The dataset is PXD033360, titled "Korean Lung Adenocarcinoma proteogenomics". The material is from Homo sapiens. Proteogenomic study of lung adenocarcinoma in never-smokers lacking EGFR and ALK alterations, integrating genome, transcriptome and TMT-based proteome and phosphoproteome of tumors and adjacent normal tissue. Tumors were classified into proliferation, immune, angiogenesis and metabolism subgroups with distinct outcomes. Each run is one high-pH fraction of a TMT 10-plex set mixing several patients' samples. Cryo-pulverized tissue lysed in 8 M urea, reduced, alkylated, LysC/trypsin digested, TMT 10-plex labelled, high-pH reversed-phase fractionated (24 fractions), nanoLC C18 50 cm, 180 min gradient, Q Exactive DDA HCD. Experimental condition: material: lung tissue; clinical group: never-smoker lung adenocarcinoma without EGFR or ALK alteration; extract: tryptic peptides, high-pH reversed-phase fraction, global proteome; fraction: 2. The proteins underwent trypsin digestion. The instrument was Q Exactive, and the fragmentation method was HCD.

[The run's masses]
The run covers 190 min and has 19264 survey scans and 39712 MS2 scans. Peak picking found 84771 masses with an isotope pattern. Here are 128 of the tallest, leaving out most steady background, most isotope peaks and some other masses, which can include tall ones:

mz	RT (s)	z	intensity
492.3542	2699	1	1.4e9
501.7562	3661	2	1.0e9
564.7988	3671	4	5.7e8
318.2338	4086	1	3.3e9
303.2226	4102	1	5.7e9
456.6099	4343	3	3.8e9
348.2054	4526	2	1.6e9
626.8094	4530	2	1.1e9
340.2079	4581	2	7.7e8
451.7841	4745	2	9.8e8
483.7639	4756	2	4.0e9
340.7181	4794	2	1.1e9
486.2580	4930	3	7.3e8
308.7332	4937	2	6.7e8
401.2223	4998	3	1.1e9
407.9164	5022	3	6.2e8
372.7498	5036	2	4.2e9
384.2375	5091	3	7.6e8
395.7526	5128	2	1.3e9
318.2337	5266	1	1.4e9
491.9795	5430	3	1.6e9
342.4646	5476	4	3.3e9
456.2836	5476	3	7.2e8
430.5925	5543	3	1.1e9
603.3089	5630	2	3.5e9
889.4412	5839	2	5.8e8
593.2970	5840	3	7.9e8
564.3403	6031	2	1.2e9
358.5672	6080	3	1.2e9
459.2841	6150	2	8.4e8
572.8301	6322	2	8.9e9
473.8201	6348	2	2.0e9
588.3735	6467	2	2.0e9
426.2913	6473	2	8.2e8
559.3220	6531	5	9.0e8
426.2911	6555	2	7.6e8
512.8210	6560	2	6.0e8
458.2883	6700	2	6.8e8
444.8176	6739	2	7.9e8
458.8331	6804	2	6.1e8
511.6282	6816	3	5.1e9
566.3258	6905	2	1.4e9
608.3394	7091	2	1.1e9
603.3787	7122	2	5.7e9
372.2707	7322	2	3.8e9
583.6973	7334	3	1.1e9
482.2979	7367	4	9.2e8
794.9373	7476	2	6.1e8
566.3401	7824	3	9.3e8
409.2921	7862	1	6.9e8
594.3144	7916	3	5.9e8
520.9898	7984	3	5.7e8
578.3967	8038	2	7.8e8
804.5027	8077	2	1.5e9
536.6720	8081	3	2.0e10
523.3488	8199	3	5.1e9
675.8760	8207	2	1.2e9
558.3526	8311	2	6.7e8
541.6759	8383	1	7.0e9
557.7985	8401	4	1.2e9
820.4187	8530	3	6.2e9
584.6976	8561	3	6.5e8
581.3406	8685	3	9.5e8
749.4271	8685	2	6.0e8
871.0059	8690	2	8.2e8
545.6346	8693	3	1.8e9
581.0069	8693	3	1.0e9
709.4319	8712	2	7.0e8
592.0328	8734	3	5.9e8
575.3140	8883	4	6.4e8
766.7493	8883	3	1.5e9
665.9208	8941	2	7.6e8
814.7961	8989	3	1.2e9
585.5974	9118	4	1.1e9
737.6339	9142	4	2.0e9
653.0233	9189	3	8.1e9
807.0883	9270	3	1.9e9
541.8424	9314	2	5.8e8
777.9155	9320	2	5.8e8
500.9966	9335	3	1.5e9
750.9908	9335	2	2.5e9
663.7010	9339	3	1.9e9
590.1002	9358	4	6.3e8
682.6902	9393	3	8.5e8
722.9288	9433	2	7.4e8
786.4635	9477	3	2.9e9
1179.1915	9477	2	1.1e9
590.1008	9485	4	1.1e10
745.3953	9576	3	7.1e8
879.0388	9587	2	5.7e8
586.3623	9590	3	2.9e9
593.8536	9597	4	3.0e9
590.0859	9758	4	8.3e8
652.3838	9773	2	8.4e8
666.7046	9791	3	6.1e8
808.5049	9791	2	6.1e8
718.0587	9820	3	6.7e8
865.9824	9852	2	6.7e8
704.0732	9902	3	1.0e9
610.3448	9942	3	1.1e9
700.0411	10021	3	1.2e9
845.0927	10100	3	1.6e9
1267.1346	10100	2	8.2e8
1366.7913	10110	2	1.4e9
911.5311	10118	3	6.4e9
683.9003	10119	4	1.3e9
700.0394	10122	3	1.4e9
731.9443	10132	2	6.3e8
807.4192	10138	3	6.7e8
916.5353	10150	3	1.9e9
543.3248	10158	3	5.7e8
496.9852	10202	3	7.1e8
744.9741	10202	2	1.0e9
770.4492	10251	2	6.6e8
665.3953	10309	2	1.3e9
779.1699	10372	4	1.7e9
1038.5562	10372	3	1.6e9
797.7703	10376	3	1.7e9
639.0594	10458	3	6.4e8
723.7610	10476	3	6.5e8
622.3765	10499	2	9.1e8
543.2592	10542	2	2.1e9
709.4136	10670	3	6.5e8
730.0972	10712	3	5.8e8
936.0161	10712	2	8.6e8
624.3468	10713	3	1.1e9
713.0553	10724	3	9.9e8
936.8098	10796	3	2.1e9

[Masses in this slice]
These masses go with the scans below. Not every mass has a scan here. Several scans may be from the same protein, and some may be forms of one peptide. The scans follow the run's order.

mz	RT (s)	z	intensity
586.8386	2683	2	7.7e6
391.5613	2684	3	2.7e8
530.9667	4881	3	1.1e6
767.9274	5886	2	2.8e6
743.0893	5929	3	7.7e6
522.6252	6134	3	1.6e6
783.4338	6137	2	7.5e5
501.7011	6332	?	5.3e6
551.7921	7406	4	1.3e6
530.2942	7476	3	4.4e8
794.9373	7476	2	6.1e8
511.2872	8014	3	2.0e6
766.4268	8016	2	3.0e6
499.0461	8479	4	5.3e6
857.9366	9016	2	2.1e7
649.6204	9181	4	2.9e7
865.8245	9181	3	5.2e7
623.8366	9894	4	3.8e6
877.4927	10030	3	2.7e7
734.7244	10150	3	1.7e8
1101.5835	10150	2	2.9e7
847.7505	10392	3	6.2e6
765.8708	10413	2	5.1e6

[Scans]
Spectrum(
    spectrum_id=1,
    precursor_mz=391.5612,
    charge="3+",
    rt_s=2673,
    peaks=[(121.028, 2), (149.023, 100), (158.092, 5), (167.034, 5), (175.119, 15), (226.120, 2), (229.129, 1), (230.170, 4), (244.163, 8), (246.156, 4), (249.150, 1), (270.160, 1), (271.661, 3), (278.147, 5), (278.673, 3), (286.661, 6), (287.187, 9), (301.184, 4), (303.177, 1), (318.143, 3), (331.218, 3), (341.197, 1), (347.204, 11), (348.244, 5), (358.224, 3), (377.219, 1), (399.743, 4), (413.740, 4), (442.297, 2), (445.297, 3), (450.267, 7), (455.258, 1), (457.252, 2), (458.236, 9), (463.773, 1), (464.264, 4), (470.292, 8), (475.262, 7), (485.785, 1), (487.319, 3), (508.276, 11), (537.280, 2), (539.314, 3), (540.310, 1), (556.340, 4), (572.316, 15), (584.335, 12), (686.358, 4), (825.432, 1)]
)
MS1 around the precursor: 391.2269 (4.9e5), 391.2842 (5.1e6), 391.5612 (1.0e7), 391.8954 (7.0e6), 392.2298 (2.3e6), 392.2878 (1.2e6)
Assignment: [+229.1629]-TRNPQTAR, secure
Source protein: Pyruvate kinase PKM (PKM, P14618)
Peak assignments:
158.092: y1-NH3
175.119: y1
226.120: internal PQ
229.129: y2-NH3
230.170: tag ion
244.163: b2²⁺
246.156: y2
278.147: y5-NH3²⁺
286.661: y5²⁺
301.184: b3²⁺
331.218: b1
341.197: b4-NH3²⁺
347.204: y3
413.740: b5²⁺
455.258: b6-H2O²⁺
457.252: y4-H2O
458.236: y4-NH3
464.264: b6²⁺
470.292: b2-NH3
475.262: y4
487.319: b2
572.316: y5
584.335: b3-NH3
686.358: y6
825.432: y7-NH3

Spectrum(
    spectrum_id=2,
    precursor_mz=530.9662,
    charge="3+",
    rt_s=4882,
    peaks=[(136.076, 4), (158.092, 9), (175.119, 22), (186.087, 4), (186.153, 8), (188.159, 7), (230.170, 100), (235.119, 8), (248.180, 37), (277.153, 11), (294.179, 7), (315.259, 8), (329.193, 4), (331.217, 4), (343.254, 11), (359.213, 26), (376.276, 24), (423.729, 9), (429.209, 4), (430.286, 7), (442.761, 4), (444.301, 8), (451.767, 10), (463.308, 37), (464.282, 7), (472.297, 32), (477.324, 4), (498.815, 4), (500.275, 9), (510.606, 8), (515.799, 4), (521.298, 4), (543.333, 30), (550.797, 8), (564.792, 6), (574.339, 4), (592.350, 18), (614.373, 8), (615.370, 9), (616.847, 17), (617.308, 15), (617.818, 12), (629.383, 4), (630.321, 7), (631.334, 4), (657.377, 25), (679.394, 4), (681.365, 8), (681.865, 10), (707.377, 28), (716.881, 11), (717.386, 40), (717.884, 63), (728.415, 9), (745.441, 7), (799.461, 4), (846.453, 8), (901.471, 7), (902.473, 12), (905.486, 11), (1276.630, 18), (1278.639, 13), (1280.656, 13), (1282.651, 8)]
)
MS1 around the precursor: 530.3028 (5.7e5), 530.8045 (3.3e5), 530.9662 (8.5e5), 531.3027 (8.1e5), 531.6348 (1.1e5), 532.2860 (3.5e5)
Assignment: [+229.1629]-ELANARDESK[+229.1629], secure
Source protein: Moesin (MSN, P26038)
Peak assignments:
230.170: tag ion
331.217: a1
359.213: b1
376.276: y1
423.729: y5-NH3²⁺
442.761: b6²⁺
444.301: a2
463.308: y2
472.297: b2
500.275: b7²⁺
543.333: b3
564.792: b8²⁺
574.339: y3-H2O
592.350: y3
616.847: y9²⁺
629.383: a4
657.377: b4
707.377: y4
728.415: b5
846.453: y5-NH3

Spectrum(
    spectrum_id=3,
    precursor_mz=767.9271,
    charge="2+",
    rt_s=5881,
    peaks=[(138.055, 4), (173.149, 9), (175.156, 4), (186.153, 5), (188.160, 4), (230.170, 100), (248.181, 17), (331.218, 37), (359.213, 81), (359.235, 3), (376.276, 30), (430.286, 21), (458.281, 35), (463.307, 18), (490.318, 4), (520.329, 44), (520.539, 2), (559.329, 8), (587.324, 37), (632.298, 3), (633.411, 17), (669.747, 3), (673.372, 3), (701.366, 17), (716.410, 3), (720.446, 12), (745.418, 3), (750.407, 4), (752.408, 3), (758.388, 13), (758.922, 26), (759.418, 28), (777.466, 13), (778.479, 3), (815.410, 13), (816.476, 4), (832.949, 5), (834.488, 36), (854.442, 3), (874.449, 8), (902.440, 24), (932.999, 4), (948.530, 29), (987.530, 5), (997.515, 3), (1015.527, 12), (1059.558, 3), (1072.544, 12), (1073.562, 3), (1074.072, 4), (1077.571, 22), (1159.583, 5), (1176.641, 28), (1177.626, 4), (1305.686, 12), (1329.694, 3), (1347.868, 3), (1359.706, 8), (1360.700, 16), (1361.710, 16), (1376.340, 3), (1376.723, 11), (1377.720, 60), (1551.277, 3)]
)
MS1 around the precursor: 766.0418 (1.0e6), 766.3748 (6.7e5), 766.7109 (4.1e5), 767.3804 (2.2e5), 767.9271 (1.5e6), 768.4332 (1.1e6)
Assignment: [+229.1629]-EVENGGSLGSK[+229.1629], secure
Source protein: Pyruvate kinase PKM (PKM, P14618)
Peak assignments:
230.170: tag ion
331.218: a1
359.213: b1
376.276: y1
430.286: a2
458.281: b2
463.307: y2
520.329: y3
559.329: a3
587.324: b3
633.411: y4
673.372: a4
701.366: b4
720.446: y5
758.388: b5
758.922: p-H2O²⁺
759.418: p-NH3²⁺
777.466: y6
815.410: b6
816.476: y7-H2O
834.488: y7
874.449: a7
902.440: b7
948.530: y8
987.530: a8
997.515: b8-H2O
1015.527: b8
1059.558: y9-H2O
1072.544: b9
1077.571: y9
1159.583: b10
1176.641: y10

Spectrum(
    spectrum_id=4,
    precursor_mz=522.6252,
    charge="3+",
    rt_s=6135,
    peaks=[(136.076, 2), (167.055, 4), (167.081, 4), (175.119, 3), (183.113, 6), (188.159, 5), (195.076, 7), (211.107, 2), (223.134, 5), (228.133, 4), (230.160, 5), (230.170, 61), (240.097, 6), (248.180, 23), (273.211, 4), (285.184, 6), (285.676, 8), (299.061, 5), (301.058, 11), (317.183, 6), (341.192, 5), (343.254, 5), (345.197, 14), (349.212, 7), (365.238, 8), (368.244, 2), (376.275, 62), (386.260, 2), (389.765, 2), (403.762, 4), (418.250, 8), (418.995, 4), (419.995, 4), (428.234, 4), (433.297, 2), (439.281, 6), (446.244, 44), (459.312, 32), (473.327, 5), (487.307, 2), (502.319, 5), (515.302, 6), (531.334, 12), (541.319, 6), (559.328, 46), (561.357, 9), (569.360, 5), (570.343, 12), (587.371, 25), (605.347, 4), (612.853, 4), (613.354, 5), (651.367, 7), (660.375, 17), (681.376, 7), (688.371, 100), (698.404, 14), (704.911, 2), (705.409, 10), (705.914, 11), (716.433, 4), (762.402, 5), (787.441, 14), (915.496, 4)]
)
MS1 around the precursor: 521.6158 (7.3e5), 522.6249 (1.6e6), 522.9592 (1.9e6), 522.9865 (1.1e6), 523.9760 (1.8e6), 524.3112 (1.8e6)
Assignment: [+229.1629]-DTIEVQQM[+15.9949]K[+229.1629], secure
Source protein: Moesin (MSN, P26038) (or a close relative)
Peak assignments:
228.133: internal VQ
230.170: tag ion
345.197: b1
376.275: y1
418.250: a2
428.234: b2-H2O
446.244: b2
459.312: y2-CH4SO
531.334: a3
541.319: b3-H2O
559.328: b3
587.371: y3-CH4SO
651.367: y3
660.375: a4
688.371: b4
762.402: y4-NH3
787.441: b5
915.496: b6

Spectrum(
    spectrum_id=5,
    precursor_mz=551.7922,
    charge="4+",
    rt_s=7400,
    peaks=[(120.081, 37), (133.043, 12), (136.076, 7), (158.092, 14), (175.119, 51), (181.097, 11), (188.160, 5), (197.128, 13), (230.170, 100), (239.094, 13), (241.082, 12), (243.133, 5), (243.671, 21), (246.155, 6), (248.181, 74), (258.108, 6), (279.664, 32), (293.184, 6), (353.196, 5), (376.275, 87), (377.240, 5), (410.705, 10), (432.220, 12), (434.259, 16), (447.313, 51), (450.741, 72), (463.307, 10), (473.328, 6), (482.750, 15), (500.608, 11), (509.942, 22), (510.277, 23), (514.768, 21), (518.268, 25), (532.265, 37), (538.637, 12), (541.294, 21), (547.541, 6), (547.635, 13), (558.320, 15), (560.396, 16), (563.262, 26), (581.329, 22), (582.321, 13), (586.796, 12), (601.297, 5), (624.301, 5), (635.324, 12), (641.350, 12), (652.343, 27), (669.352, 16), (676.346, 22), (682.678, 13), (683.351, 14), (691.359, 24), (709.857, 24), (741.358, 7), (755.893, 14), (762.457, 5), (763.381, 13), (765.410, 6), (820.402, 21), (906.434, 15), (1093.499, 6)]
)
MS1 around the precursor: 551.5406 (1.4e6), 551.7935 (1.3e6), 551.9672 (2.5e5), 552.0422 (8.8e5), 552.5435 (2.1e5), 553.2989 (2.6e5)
Assignment: [+229.1629]-GRDQVDQLRTELMQER picked at isotope +1, secure
Source protein: Cingulin (CGN, Q9P2M7)
Peak assignments:
158.092: y1-NH3
175.119: y1
230.170: tag ion
279.664: b3²⁺
432.220: y3
450.741: b6²⁺
509.942: b11³⁺
510.277: b11³⁺ M+1
514.768: b7²⁺
541.294: b3-NH3
547.635: b12³⁺
558.320: b3
563.262: y4
652.343: y10²⁺
669.352: b4-NH3
676.346: y5
709.857: y11²⁺
755.893: b11-NH3²⁺
906.434: y7

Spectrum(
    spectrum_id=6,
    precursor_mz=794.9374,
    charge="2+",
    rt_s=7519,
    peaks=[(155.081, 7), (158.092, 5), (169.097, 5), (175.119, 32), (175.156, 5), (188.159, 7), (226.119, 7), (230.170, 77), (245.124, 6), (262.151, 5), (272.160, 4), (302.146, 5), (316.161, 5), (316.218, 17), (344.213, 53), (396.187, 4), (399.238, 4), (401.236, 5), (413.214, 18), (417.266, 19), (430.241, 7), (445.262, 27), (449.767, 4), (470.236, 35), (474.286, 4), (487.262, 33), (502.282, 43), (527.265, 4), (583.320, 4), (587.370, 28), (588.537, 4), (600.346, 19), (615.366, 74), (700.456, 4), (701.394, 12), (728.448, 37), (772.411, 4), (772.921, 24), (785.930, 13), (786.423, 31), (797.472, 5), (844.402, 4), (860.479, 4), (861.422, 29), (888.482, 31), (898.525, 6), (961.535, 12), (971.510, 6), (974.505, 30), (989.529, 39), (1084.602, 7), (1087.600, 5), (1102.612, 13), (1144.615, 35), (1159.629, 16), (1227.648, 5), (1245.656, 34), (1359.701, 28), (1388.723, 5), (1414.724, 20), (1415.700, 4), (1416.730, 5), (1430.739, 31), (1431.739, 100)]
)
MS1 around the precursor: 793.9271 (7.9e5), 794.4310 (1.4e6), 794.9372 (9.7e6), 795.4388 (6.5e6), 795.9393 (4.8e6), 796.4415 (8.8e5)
Assignment: [+229.1629]-NTGIIC[+57.0215]TIGPASR, secure
Source protein: Pyruvate kinase PKM (PKM, P14618)
Peak assignments:
155.081: internal GP
158.092: y1-NH3
169.097: internal PA
175.119: y1
226.119: internal GPA
230.170: tag ion
245.124: y2-NH3
262.151: y2
272.160: internal TGI
316.161: y3-NH3
316.218: a1
344.213: b1
413.214: y4-NH3
417.266: a2
430.241: y4
445.262: b2
470.236: y5-NH3
474.286: a3
487.262: y5
502.282: b3
583.320: y6-NH3
587.370: a4
600.346: y6
615.366: b4
700.456: a5
701.394: y7
728.448: b5
785.930: p-H2O²⁺
786.423: p-NH3²⁺
844.402: y8-NH3
861.422: y8
888.482: b6
961.535: a7
971.510: b7-H2O
974.505: y9
989.529: b7
1084.602: b8-H2O
1087.600: y10
1102.612: b8
1144.615: y11
1159.629: b9
1227.648: y12-H2O
1245.656: y12

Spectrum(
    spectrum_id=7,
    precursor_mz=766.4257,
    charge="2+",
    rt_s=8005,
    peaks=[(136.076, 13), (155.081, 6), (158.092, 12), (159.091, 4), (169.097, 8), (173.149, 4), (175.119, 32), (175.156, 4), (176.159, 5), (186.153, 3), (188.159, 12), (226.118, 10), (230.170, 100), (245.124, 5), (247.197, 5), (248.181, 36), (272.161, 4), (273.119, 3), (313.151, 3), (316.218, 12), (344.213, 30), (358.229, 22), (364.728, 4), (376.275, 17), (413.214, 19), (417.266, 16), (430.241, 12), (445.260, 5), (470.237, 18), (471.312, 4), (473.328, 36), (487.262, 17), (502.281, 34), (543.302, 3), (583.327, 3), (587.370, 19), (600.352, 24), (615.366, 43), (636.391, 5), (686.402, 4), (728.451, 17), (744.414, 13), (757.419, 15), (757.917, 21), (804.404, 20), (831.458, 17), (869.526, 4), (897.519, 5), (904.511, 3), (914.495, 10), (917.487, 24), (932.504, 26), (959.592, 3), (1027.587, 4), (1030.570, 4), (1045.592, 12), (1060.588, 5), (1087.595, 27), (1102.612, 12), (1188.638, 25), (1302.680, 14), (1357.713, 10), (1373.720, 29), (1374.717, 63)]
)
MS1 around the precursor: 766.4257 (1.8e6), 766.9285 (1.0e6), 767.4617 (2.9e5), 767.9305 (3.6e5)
Relative to scan 6, this peptide measures about 57.02 Da lighter. Shared peaks include scan 6's b2, b3, b4, b5, y1, y4, y5 and y6. Moved by the same mass: scan 6's b6 to 831.458, b7 to 932.504, b8 to 1045.592, b9 to 1102.612, y8 to 804.404.
Assignment: [+229.1629]-NTGIICTIGPASR, secure
Source protein: Pyruvate kinase PKM (PKM, P14618)
Peak assignments:
155.081: internal GP
158.092: y1-NH3
169.097: internal PA
175.119: y1
226.118: internal GPA
230.170: tag ion
245.124: y2-NH3
272.161: internal TGI
313.151: internal GPAS
316.218: a1
344.213: b1
413.214: y4-NH3
417.266: a2
430.241: y4
445.260: b2
470.237: y5-NH3
487.262: y5
502.281: b3
587.370: a4
600.352: y6
615.366: b4
728.451: b5
757.419: p-H2O²⁺
757.917: p-NH3²⁺
804.404: y8
831.458: b6
904.511: a7
914.495: b7-H2O
917.487: y9
932.504: b7
1027.587: b8-H2O
1030.570: y10
1045.592: b8
1087.595: y11
1102.612: b9
1188.638: y12

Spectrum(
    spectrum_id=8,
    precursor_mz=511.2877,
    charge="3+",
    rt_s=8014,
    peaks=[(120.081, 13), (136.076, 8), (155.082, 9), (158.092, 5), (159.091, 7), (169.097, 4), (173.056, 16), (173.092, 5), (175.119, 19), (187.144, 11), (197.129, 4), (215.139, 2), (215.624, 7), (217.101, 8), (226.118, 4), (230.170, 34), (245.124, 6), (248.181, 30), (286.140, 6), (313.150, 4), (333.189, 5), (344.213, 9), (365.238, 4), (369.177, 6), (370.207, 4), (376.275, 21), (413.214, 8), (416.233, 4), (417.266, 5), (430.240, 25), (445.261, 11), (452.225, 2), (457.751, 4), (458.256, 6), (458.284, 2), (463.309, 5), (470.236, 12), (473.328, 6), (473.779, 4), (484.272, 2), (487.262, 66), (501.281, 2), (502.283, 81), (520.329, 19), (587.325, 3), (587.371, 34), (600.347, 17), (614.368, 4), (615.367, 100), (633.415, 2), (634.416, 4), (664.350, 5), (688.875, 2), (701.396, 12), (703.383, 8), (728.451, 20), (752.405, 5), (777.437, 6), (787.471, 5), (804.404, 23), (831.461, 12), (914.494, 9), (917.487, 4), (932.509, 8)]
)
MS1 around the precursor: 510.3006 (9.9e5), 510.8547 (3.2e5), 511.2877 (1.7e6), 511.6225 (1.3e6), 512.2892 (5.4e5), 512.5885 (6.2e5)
Same neutral mass as scan 7, in a different charge state and at about the same time. The peaks in common include scan 7's b6, b7, y1, y4, y5, y6, y8 and y9.
Assignment: [+229.1629]-NTGIICTIGPASR, secure
Source protein: Pyruvate kinase PKM (PKM, P14618)
Peak assignments:
155.082: internal GP
158.092: y1-NH3
169.097: internal PA
175.119: y1
187.144: internal TI-CO
197.129: internal TI-H2O
215.139: internal TI
215.624: y4²⁺
217.101: internal IC
226.118: internal GPA
230.170: tag ion
245.124: y2-NH3
313.150: internal GPAS
333.189: y3
344.213: b1
413.214: y4-NH3
417.266: a2
430.240: y4
445.261: b2
470.236: y5-NH3
484.272: b3-H2O
487.262: y5
502.283: b3
587.371: a4
600.347: y6
615.367: b4
701.396: y7
728.451: b5
804.404: y8
831.461: b6
914.494: b7-H2O
917.487: y9
932.509: b7

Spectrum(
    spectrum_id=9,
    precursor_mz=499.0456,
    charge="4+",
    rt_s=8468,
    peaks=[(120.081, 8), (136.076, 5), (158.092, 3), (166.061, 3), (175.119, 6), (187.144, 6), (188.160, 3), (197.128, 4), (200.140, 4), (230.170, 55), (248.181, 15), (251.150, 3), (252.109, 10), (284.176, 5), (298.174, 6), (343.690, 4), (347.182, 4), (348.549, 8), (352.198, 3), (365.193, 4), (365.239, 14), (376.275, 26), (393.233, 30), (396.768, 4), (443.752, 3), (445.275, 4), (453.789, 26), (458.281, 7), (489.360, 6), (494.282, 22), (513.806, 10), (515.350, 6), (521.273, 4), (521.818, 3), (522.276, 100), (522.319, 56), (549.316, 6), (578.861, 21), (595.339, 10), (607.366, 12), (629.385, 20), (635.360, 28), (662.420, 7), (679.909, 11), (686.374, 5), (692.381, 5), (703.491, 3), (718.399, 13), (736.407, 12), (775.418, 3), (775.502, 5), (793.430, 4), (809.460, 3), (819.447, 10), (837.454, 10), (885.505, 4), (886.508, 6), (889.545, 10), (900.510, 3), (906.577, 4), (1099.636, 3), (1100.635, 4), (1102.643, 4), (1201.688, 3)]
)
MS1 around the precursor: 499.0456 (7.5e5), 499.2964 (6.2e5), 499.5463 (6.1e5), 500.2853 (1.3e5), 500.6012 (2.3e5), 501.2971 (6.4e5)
Assignment: [+229.1629]-YEITTIHNLFRK[+229.1629], secure
Source protein: Heparin cofactor 2 (SERPIND1, P05546)
Peak assignments:
120.081: imm(F)
136.076: imm(Y)
230.170: tag ion
251.150: internal IH
252.109: internal HN
348.549: y6³⁺
352.198: internal TIH
365.193: internal IHN
365.239: a1
376.275: y1
393.233: b1
396.768: y4²⁺
445.275: y5-NH3²⁺
453.789: y5²⁺
494.282: a2
513.806: y6-NH3²⁺
515.350: y2-NH3
522.276: b2
522.319: y6²⁺
578.861: y7²⁺
607.366: a3
629.385: y8²⁺
635.360: b3
662.420: y3-NH3
679.909: y9²⁺
718.399: b4-H2O
736.407: b4
775.502: y4-NH3
809.460: a5
819.447: b5-H2O
837.454: b5
889.545: y5-NH3
906.577: y5

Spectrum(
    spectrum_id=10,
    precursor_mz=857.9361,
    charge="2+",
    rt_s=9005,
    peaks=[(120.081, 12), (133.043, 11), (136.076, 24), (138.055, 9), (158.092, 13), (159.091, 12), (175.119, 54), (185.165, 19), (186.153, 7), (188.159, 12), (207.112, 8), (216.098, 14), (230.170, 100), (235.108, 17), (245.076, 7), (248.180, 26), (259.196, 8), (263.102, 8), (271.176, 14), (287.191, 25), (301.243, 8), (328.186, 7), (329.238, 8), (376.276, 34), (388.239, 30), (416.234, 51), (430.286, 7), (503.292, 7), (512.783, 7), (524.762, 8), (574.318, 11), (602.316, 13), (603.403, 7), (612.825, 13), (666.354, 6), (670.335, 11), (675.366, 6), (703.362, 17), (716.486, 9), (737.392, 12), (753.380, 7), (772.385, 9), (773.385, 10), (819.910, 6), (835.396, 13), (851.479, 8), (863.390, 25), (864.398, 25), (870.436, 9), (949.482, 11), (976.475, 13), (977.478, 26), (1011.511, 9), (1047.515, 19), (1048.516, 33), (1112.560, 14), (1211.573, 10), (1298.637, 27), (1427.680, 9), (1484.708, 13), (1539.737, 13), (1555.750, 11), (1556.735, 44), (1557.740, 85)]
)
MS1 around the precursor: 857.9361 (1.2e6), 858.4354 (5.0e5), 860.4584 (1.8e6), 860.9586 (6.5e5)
Assignment: not identified
A peptide near this m/z would explain some peaks: [+229.1629]-GEWTC[+57.0215]IAYSQLR, 2+, precursor 856.93. Ions: y1 175.119, b2 416.234, y4 503.292, b3 602.316, y5 666.354, b4 703.362, y6 737.392, b5 863.390, b6 976.475, b7 1047.515

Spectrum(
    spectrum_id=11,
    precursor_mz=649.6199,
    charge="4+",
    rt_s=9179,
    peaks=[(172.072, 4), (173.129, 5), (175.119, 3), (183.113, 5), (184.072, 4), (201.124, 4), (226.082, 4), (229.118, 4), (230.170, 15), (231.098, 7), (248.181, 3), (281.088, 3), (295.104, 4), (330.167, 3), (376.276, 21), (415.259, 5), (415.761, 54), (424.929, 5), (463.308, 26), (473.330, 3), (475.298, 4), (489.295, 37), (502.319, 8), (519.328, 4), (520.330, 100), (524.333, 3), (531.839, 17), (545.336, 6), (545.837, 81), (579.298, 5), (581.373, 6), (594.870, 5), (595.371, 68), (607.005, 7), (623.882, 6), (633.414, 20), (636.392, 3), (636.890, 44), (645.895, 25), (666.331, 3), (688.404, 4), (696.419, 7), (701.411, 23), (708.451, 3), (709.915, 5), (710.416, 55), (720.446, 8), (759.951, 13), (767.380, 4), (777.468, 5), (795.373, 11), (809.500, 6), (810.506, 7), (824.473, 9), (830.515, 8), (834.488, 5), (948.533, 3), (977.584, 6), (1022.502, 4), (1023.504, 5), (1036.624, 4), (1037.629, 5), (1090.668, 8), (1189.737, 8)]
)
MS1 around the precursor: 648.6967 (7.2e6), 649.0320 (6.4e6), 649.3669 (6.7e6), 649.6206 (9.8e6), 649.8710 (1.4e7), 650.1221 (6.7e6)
Against scan 3, this peptide measures about 1060.61 Da heavier. Shared peaks include that scan's y1, y2, y3, y4, y5, y6, y7 and y8.
Assignment: [+229.1629]-K[+229.1629]GADFLVTEVENGGSLGSK[+229.1629], secure
Source protein: Pyruvate kinase PKM (PKM, P14618)
Peak assignments:
172.072: internal NG
173.129: internal VT-CO
183.113: internal VT-H2O
201.124: internal VT
229.118: internal EV
230.170: tag ion
231.098: internal TE
330.167: internal VTE
376.276: y1
415.761: b4²⁺
463.308: y2
489.295: b5²⁺
502.319: y3-H2O
520.330: y3
545.837: b6²⁺
595.371: b7²⁺
633.414: y4
636.890: b8-H2O²⁺
645.895: b8²⁺
701.411: b9-H2O²⁺
710.416: b9²⁺
720.446: y5
759.951: b10²⁺
777.468: y6
824.473: b11²⁺
830.515: b4
834.488: y7
948.533: y8
977.584: b5
1090.668: b6
1189.737: b7

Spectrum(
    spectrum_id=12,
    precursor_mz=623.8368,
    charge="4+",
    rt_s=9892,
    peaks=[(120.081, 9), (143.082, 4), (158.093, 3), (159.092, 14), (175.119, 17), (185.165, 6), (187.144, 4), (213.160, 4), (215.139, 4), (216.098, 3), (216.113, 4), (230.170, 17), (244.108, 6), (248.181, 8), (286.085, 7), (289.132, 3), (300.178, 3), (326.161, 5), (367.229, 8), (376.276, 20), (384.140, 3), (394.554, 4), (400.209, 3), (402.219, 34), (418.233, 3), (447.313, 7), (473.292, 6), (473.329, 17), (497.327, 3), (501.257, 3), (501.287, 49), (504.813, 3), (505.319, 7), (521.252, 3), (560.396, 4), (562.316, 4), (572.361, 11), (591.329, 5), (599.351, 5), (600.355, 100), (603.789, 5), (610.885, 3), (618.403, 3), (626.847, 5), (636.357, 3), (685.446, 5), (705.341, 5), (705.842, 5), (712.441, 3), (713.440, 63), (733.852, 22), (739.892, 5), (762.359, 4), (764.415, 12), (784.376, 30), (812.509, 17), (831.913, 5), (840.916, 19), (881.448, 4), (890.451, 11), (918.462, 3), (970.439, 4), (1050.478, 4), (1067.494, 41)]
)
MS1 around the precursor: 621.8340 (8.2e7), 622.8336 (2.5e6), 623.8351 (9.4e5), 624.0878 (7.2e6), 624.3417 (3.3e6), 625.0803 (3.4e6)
Assignment: [+229.1629]-GDVVIVLTGWRPGSGFTNTMR, secure
Source protein: Pyruvate kinase PKM (PKM, P14618)
Peak assignments:
120.081: imm(F)
158.093: y1-NH3
159.092: imm(W)
175.119: y1
185.165: internal VI-CO
187.144: internal LT-CO
213.160: internal VI
215.139: internal LT
216.098: internal TN
216.113: internal GW-CO
230.170: tag ion
244.108: internal GW
289.132: y2-NH3
400.209: internal GWR
402.219: b2
473.292: a3
501.257: internal TGWR
501.287: b3
521.252: y4
572.361: a4
600.355: b4
603.789: y11-NH3²⁺
685.446: a5
705.341: y12²⁺
705.842: y12²⁺ M+1
713.440: b5
733.852: y13²⁺
784.376: y14²⁺
812.509: b6
831.913: y15-H2O²⁺
840.916: y15²⁺
881.448: y16-H2O²⁺
890.451: y16²⁺
970.439: y9
1067.494: y10

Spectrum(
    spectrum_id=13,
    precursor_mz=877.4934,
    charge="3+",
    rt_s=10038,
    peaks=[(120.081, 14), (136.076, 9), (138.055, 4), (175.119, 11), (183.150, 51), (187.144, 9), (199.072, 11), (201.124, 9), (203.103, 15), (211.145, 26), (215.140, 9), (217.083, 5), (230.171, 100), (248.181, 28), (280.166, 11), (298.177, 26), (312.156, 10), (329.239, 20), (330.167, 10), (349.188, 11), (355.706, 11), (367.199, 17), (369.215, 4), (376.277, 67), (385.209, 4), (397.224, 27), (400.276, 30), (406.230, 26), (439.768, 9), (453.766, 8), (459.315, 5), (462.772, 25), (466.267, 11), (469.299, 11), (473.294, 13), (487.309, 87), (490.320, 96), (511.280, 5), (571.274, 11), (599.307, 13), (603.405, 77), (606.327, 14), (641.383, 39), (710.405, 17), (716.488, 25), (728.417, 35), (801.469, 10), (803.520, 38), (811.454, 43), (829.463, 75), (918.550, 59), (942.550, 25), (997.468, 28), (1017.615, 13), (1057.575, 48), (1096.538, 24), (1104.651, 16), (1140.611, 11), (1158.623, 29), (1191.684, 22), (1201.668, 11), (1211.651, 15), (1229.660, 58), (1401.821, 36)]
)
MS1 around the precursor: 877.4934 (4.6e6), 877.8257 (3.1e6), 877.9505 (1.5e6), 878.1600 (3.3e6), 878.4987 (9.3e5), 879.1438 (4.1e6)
Assignment: [+229.1629]-VASPGSTIDTAPLSSVDSLINK[+229.1629], secure
Source protein: Cingulin (CGN, Q9P2M7)
Peak assignments:
183.150: internal PL-CO
187.144: internal TI-CO
199.072: internal DT-H2O
201.124: internal LS
211.145: internal PL
215.140: internal TI
217.083: internal DT
230.171: tag ion
280.166: internal PLS-H2O
298.177: internal PLS
312.156: internal TID-H2O
329.239: b1
330.167: internal TID
369.215: internal APLS
376.277: y1
385.209: internal PLSS
400.276: b2
459.315: a3
469.299: b3-H2O
473.294: y2-NH3
487.309: b3
490.320: y2
571.274: internal PGSTID
599.307: internal PLSSVD
603.405: y3
641.383: b5
710.405: b6-H2O
716.488: y4
728.417: b6
801.469: a7
803.520: y5
811.454: b7-H2O
829.463: b7
918.550: y6
942.550: b8
1017.615: y7
1057.575: b9
1104.651: y8
1140.611: b10-H2O
1158.623: b10
1191.684: y9
1201.668: a11
1211.651: b11-H2O
1229.660: b11
1401.821: y11

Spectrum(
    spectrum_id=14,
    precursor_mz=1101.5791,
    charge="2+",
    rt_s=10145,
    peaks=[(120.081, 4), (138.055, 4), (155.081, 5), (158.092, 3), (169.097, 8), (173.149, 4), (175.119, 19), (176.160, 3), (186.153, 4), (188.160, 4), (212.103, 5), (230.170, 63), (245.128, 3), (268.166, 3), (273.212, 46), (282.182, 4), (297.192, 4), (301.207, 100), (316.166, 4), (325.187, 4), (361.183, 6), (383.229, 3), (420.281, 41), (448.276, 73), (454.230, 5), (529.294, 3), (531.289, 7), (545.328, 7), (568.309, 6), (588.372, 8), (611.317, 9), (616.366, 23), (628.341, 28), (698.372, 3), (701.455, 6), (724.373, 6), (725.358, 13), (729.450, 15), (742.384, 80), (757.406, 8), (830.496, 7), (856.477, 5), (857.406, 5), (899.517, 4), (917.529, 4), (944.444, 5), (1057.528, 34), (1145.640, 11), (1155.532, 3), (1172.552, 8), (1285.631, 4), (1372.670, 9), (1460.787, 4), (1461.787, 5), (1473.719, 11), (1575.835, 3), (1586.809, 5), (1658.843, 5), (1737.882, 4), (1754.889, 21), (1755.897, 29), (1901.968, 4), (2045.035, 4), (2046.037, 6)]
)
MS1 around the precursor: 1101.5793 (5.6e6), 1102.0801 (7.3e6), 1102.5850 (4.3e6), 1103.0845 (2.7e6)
Assignment: [+229.1629]-AFPALTSLDLSDNPGLGER, secure
Source protein: Monocyte differentiation antigen CD14 (CD14, P08571)
Peak assignments:
120.081: imm(F)
155.081: internal PG
158.092: y1-NH3
169.097: internal PA
175.119: y1
212.103: internal NP
230.170: tag ion
245.128: internal FP
268.166: internal PGL
273.212: a1
282.182: internal PAL
301.207: b1
316.166: internal FPA
325.187: internal PGLG
361.183: y3
383.229: internal PALT
420.281: a2
448.276: b2
454.230: internal PGLGE
531.289: y5
545.328: b3
588.372: a4
611.317: y6-NH3
616.366: b4
628.341: y6
701.455: a5
724.373: y7-H2O
725.358: y7-NH3
729.450: b5
742.384: y7
830.496: b6
857.406: y8
899.517: b7-H2O
917.529: b7
944.444: y9
1057.528: y10
1145.640: b9
1155.532: y11-NH3
1172.552: y11
1285.631: y12
1372.670: y13
1460.787: b12
1461.787: b12 M+1
1473.719: y14
1586.809: y15
1754.889: y17
1755.897: y17 M+1
1901.968: y18

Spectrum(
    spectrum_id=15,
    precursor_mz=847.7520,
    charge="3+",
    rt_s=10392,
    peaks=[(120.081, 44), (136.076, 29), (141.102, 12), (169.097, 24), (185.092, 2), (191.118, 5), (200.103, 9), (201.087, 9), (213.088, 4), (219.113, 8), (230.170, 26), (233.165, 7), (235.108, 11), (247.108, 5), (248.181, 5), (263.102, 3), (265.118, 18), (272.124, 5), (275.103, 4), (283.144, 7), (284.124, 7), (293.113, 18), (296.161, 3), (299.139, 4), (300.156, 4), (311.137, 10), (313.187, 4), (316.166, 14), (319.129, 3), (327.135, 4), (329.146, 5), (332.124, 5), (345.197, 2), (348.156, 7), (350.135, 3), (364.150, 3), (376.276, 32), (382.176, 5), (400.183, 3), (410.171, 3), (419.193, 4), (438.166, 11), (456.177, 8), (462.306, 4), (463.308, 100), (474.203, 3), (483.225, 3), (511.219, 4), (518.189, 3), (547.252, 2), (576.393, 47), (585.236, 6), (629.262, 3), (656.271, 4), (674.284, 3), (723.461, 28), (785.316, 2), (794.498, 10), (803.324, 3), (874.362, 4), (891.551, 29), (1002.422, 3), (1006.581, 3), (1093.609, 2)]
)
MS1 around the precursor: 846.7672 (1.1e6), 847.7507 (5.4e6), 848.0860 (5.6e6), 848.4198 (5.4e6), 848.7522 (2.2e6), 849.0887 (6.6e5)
Assignment: EYYFAEAQIADFSDPAFISK[+229.1629], secure
Source protein: Heparin cofactor 2 (SERPIND1, P05546)
Peak assignments:
120.081: imm(F)
136.076: imm(Y)
141.102: internal PA-CO
169.097: internal PA
185.092: internal DP-CO
191.118: internal FA-CO
200.103: internal AQ
201.087: internal AE
213.088: internal DP
219.113: internal FA
230.170: tag ion
235.108: internal FS
263.102: internal DF
265.118: a2
272.124: internal AEA
275.103: b2-H2O
283.144: internal YF-CO
284.124: internal DPA
293.113: b2
299.139: internal YY-CO
300.156: internal IAD
311.137: internal YF
313.187: internal AQI
316.166: internal PAF
327.135: internal YY
329.146: internal EAQ
332.124: internal DFS-H2O
348.156: internal FAE
350.135: internal DFS
376.276: y1
382.176: internal YFA
400.183: internal AEAQ
419.193: internal FAEA
438.166: b3-H2O
456.177: b3
463.308: y2
474.203: internal YYF
511.219: internal YFAE
576.393: y3
585.236: b4-H2O
656.271: b5-H2O
674.284: b5
723.461: y4
785.316: b6-H2O
794.498: y5
803.324: b6
874.362: b7
891.551: y6
1002.422: b8
1006.581: y7
1093.609: y8

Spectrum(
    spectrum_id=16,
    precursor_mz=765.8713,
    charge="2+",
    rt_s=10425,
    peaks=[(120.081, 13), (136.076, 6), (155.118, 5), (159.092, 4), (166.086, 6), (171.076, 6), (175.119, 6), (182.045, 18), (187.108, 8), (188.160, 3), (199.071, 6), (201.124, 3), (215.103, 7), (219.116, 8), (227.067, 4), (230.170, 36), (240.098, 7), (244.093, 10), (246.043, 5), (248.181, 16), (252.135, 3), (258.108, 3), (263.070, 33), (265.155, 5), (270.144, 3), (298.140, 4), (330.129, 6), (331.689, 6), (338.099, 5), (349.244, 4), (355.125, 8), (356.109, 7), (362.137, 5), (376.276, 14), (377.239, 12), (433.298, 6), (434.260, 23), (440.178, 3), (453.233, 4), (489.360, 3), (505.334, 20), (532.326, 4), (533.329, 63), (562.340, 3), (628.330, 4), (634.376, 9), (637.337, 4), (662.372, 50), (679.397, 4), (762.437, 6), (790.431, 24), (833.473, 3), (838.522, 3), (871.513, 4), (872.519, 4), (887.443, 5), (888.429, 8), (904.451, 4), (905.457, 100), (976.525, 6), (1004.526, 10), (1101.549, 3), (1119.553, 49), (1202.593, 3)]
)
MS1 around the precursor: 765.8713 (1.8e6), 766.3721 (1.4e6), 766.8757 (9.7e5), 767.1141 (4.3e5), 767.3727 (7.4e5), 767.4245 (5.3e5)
Assignment: [+229.1629]-FGVEQDVDM[+15.9949]VF, secure
Source protein: Pyruvate kinase PKM (PKM, P14618)
Peak assignments:
120.081: imm(F)
166.086: y1
187.108: internal DV-CO
215.103: internal DV
230.170: tag ion
240.098: internal EQ-H2O
244.093: internal QD
258.108: internal EQ
263.070: internal DM[+15.9949]
265.155: y2
330.129: internal DVD
349.244: a1
362.137: internal VDM[+15.9949]
377.239: b1
434.260: b2
505.334: a3
533.329: b3
634.376: a4
662.372: b4
762.437: a5
790.431: b5
887.443: b6-H2O
888.429: b6-NH3
905.457: b6
976.525: a7
1004.526: b7
1101.549: b8-H2O
1119.553: b8
1202.593: b9-CH4SO

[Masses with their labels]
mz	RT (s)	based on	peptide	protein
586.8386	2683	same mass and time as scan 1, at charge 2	[+229.1629]-TRNPQTAR	PKM
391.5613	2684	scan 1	[+229.1629]-TRNPQTAR	PKM
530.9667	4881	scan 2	[+229.1629]-ELANARDESK[+229.1629]	MSN
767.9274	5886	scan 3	[+229.1629]-EVENGGSLGSK[+229.1629]	PKM
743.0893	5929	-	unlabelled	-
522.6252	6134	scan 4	[+229.1629]-DTIEVQQM[+15.9949]K[+229.1629]	MSN (or a close relative)
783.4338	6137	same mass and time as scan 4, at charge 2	[+229.1629]-DTIEVQQM[+15.9949]K[+229.1629]	MSN (or a close relative)
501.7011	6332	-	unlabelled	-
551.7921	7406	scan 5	[+229.1629]-GRDQVDQLRTELMQER picked at isotope +1	CGN
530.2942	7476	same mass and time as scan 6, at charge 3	[+229.1629]-NTGIIC[+57.0215]TIGPASR	PKM
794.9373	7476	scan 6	[+229.1629]-NTGIIC[+57.0215]TIGPASR	PKM
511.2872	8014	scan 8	[+229.1629]-NTGIICTIGPASR	PKM
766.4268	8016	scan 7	[+229.1629]-NTGIICTIGPASR	PKM
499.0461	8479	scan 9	[+229.1629]-YEITTIHNLFRK[+229.1629]	SERPIND1
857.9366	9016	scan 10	unlabelled	-
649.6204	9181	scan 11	[+229.1629]-K[+229.1629]GADFLVTEVENGGSLGSK[+229.1629]	PKM
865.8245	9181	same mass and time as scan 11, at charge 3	[+229.1629]-K[+229.1629]GADFLVTEVENGGSLGSK[+229.1629]	PKM
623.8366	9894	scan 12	[+229.1629]-GDVVIVLTGWRPGSGFTNTMR	PKM
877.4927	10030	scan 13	[+229.1629]-VASPGSTIDTAPLSSVDSLINK[+229.1629]	CGN
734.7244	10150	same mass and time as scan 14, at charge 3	[+229.1629]-AFPALTSLDLSDNPGLGER	CD14
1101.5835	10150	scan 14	[+229.1629]-AFPALTSLDLSDNPGLGER	CD14
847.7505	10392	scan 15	EYYFAEAQIADFSDPAFISK[+229.1629]	SERPIND1
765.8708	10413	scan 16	[+229.1629]-FGVEQDVDM[+15.9949]VF	PKM

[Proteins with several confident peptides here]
- Scans 1, 3, 6, 7, 8, 11, 12 and 16: 6 peptides of Pyruvate kinase PKM (PKM, P14618). These scans cover residues 44-56, 188-206, 231-241, 454-461 and 506-526 of its 531 residues.
- Scans 2 and 4: 2 peptides of Moesin (MSN, P26038). These scans cover residues 298-306 and 528-537 of its 577 residues. 1 of the peptides could also come from a close relative.
- Scans 5 and 13: 2 peptides of Cingulin (CGN, Q9P2M7). These scans cover residues 163-184 and 995-1010 of its 1203 residues.
- Scans 9 and 15: 2 peptides of Heparin cofactor 2 (SERPIND1, P05546). These scans cover residues 193-204 and 242-261 of its 499 residues.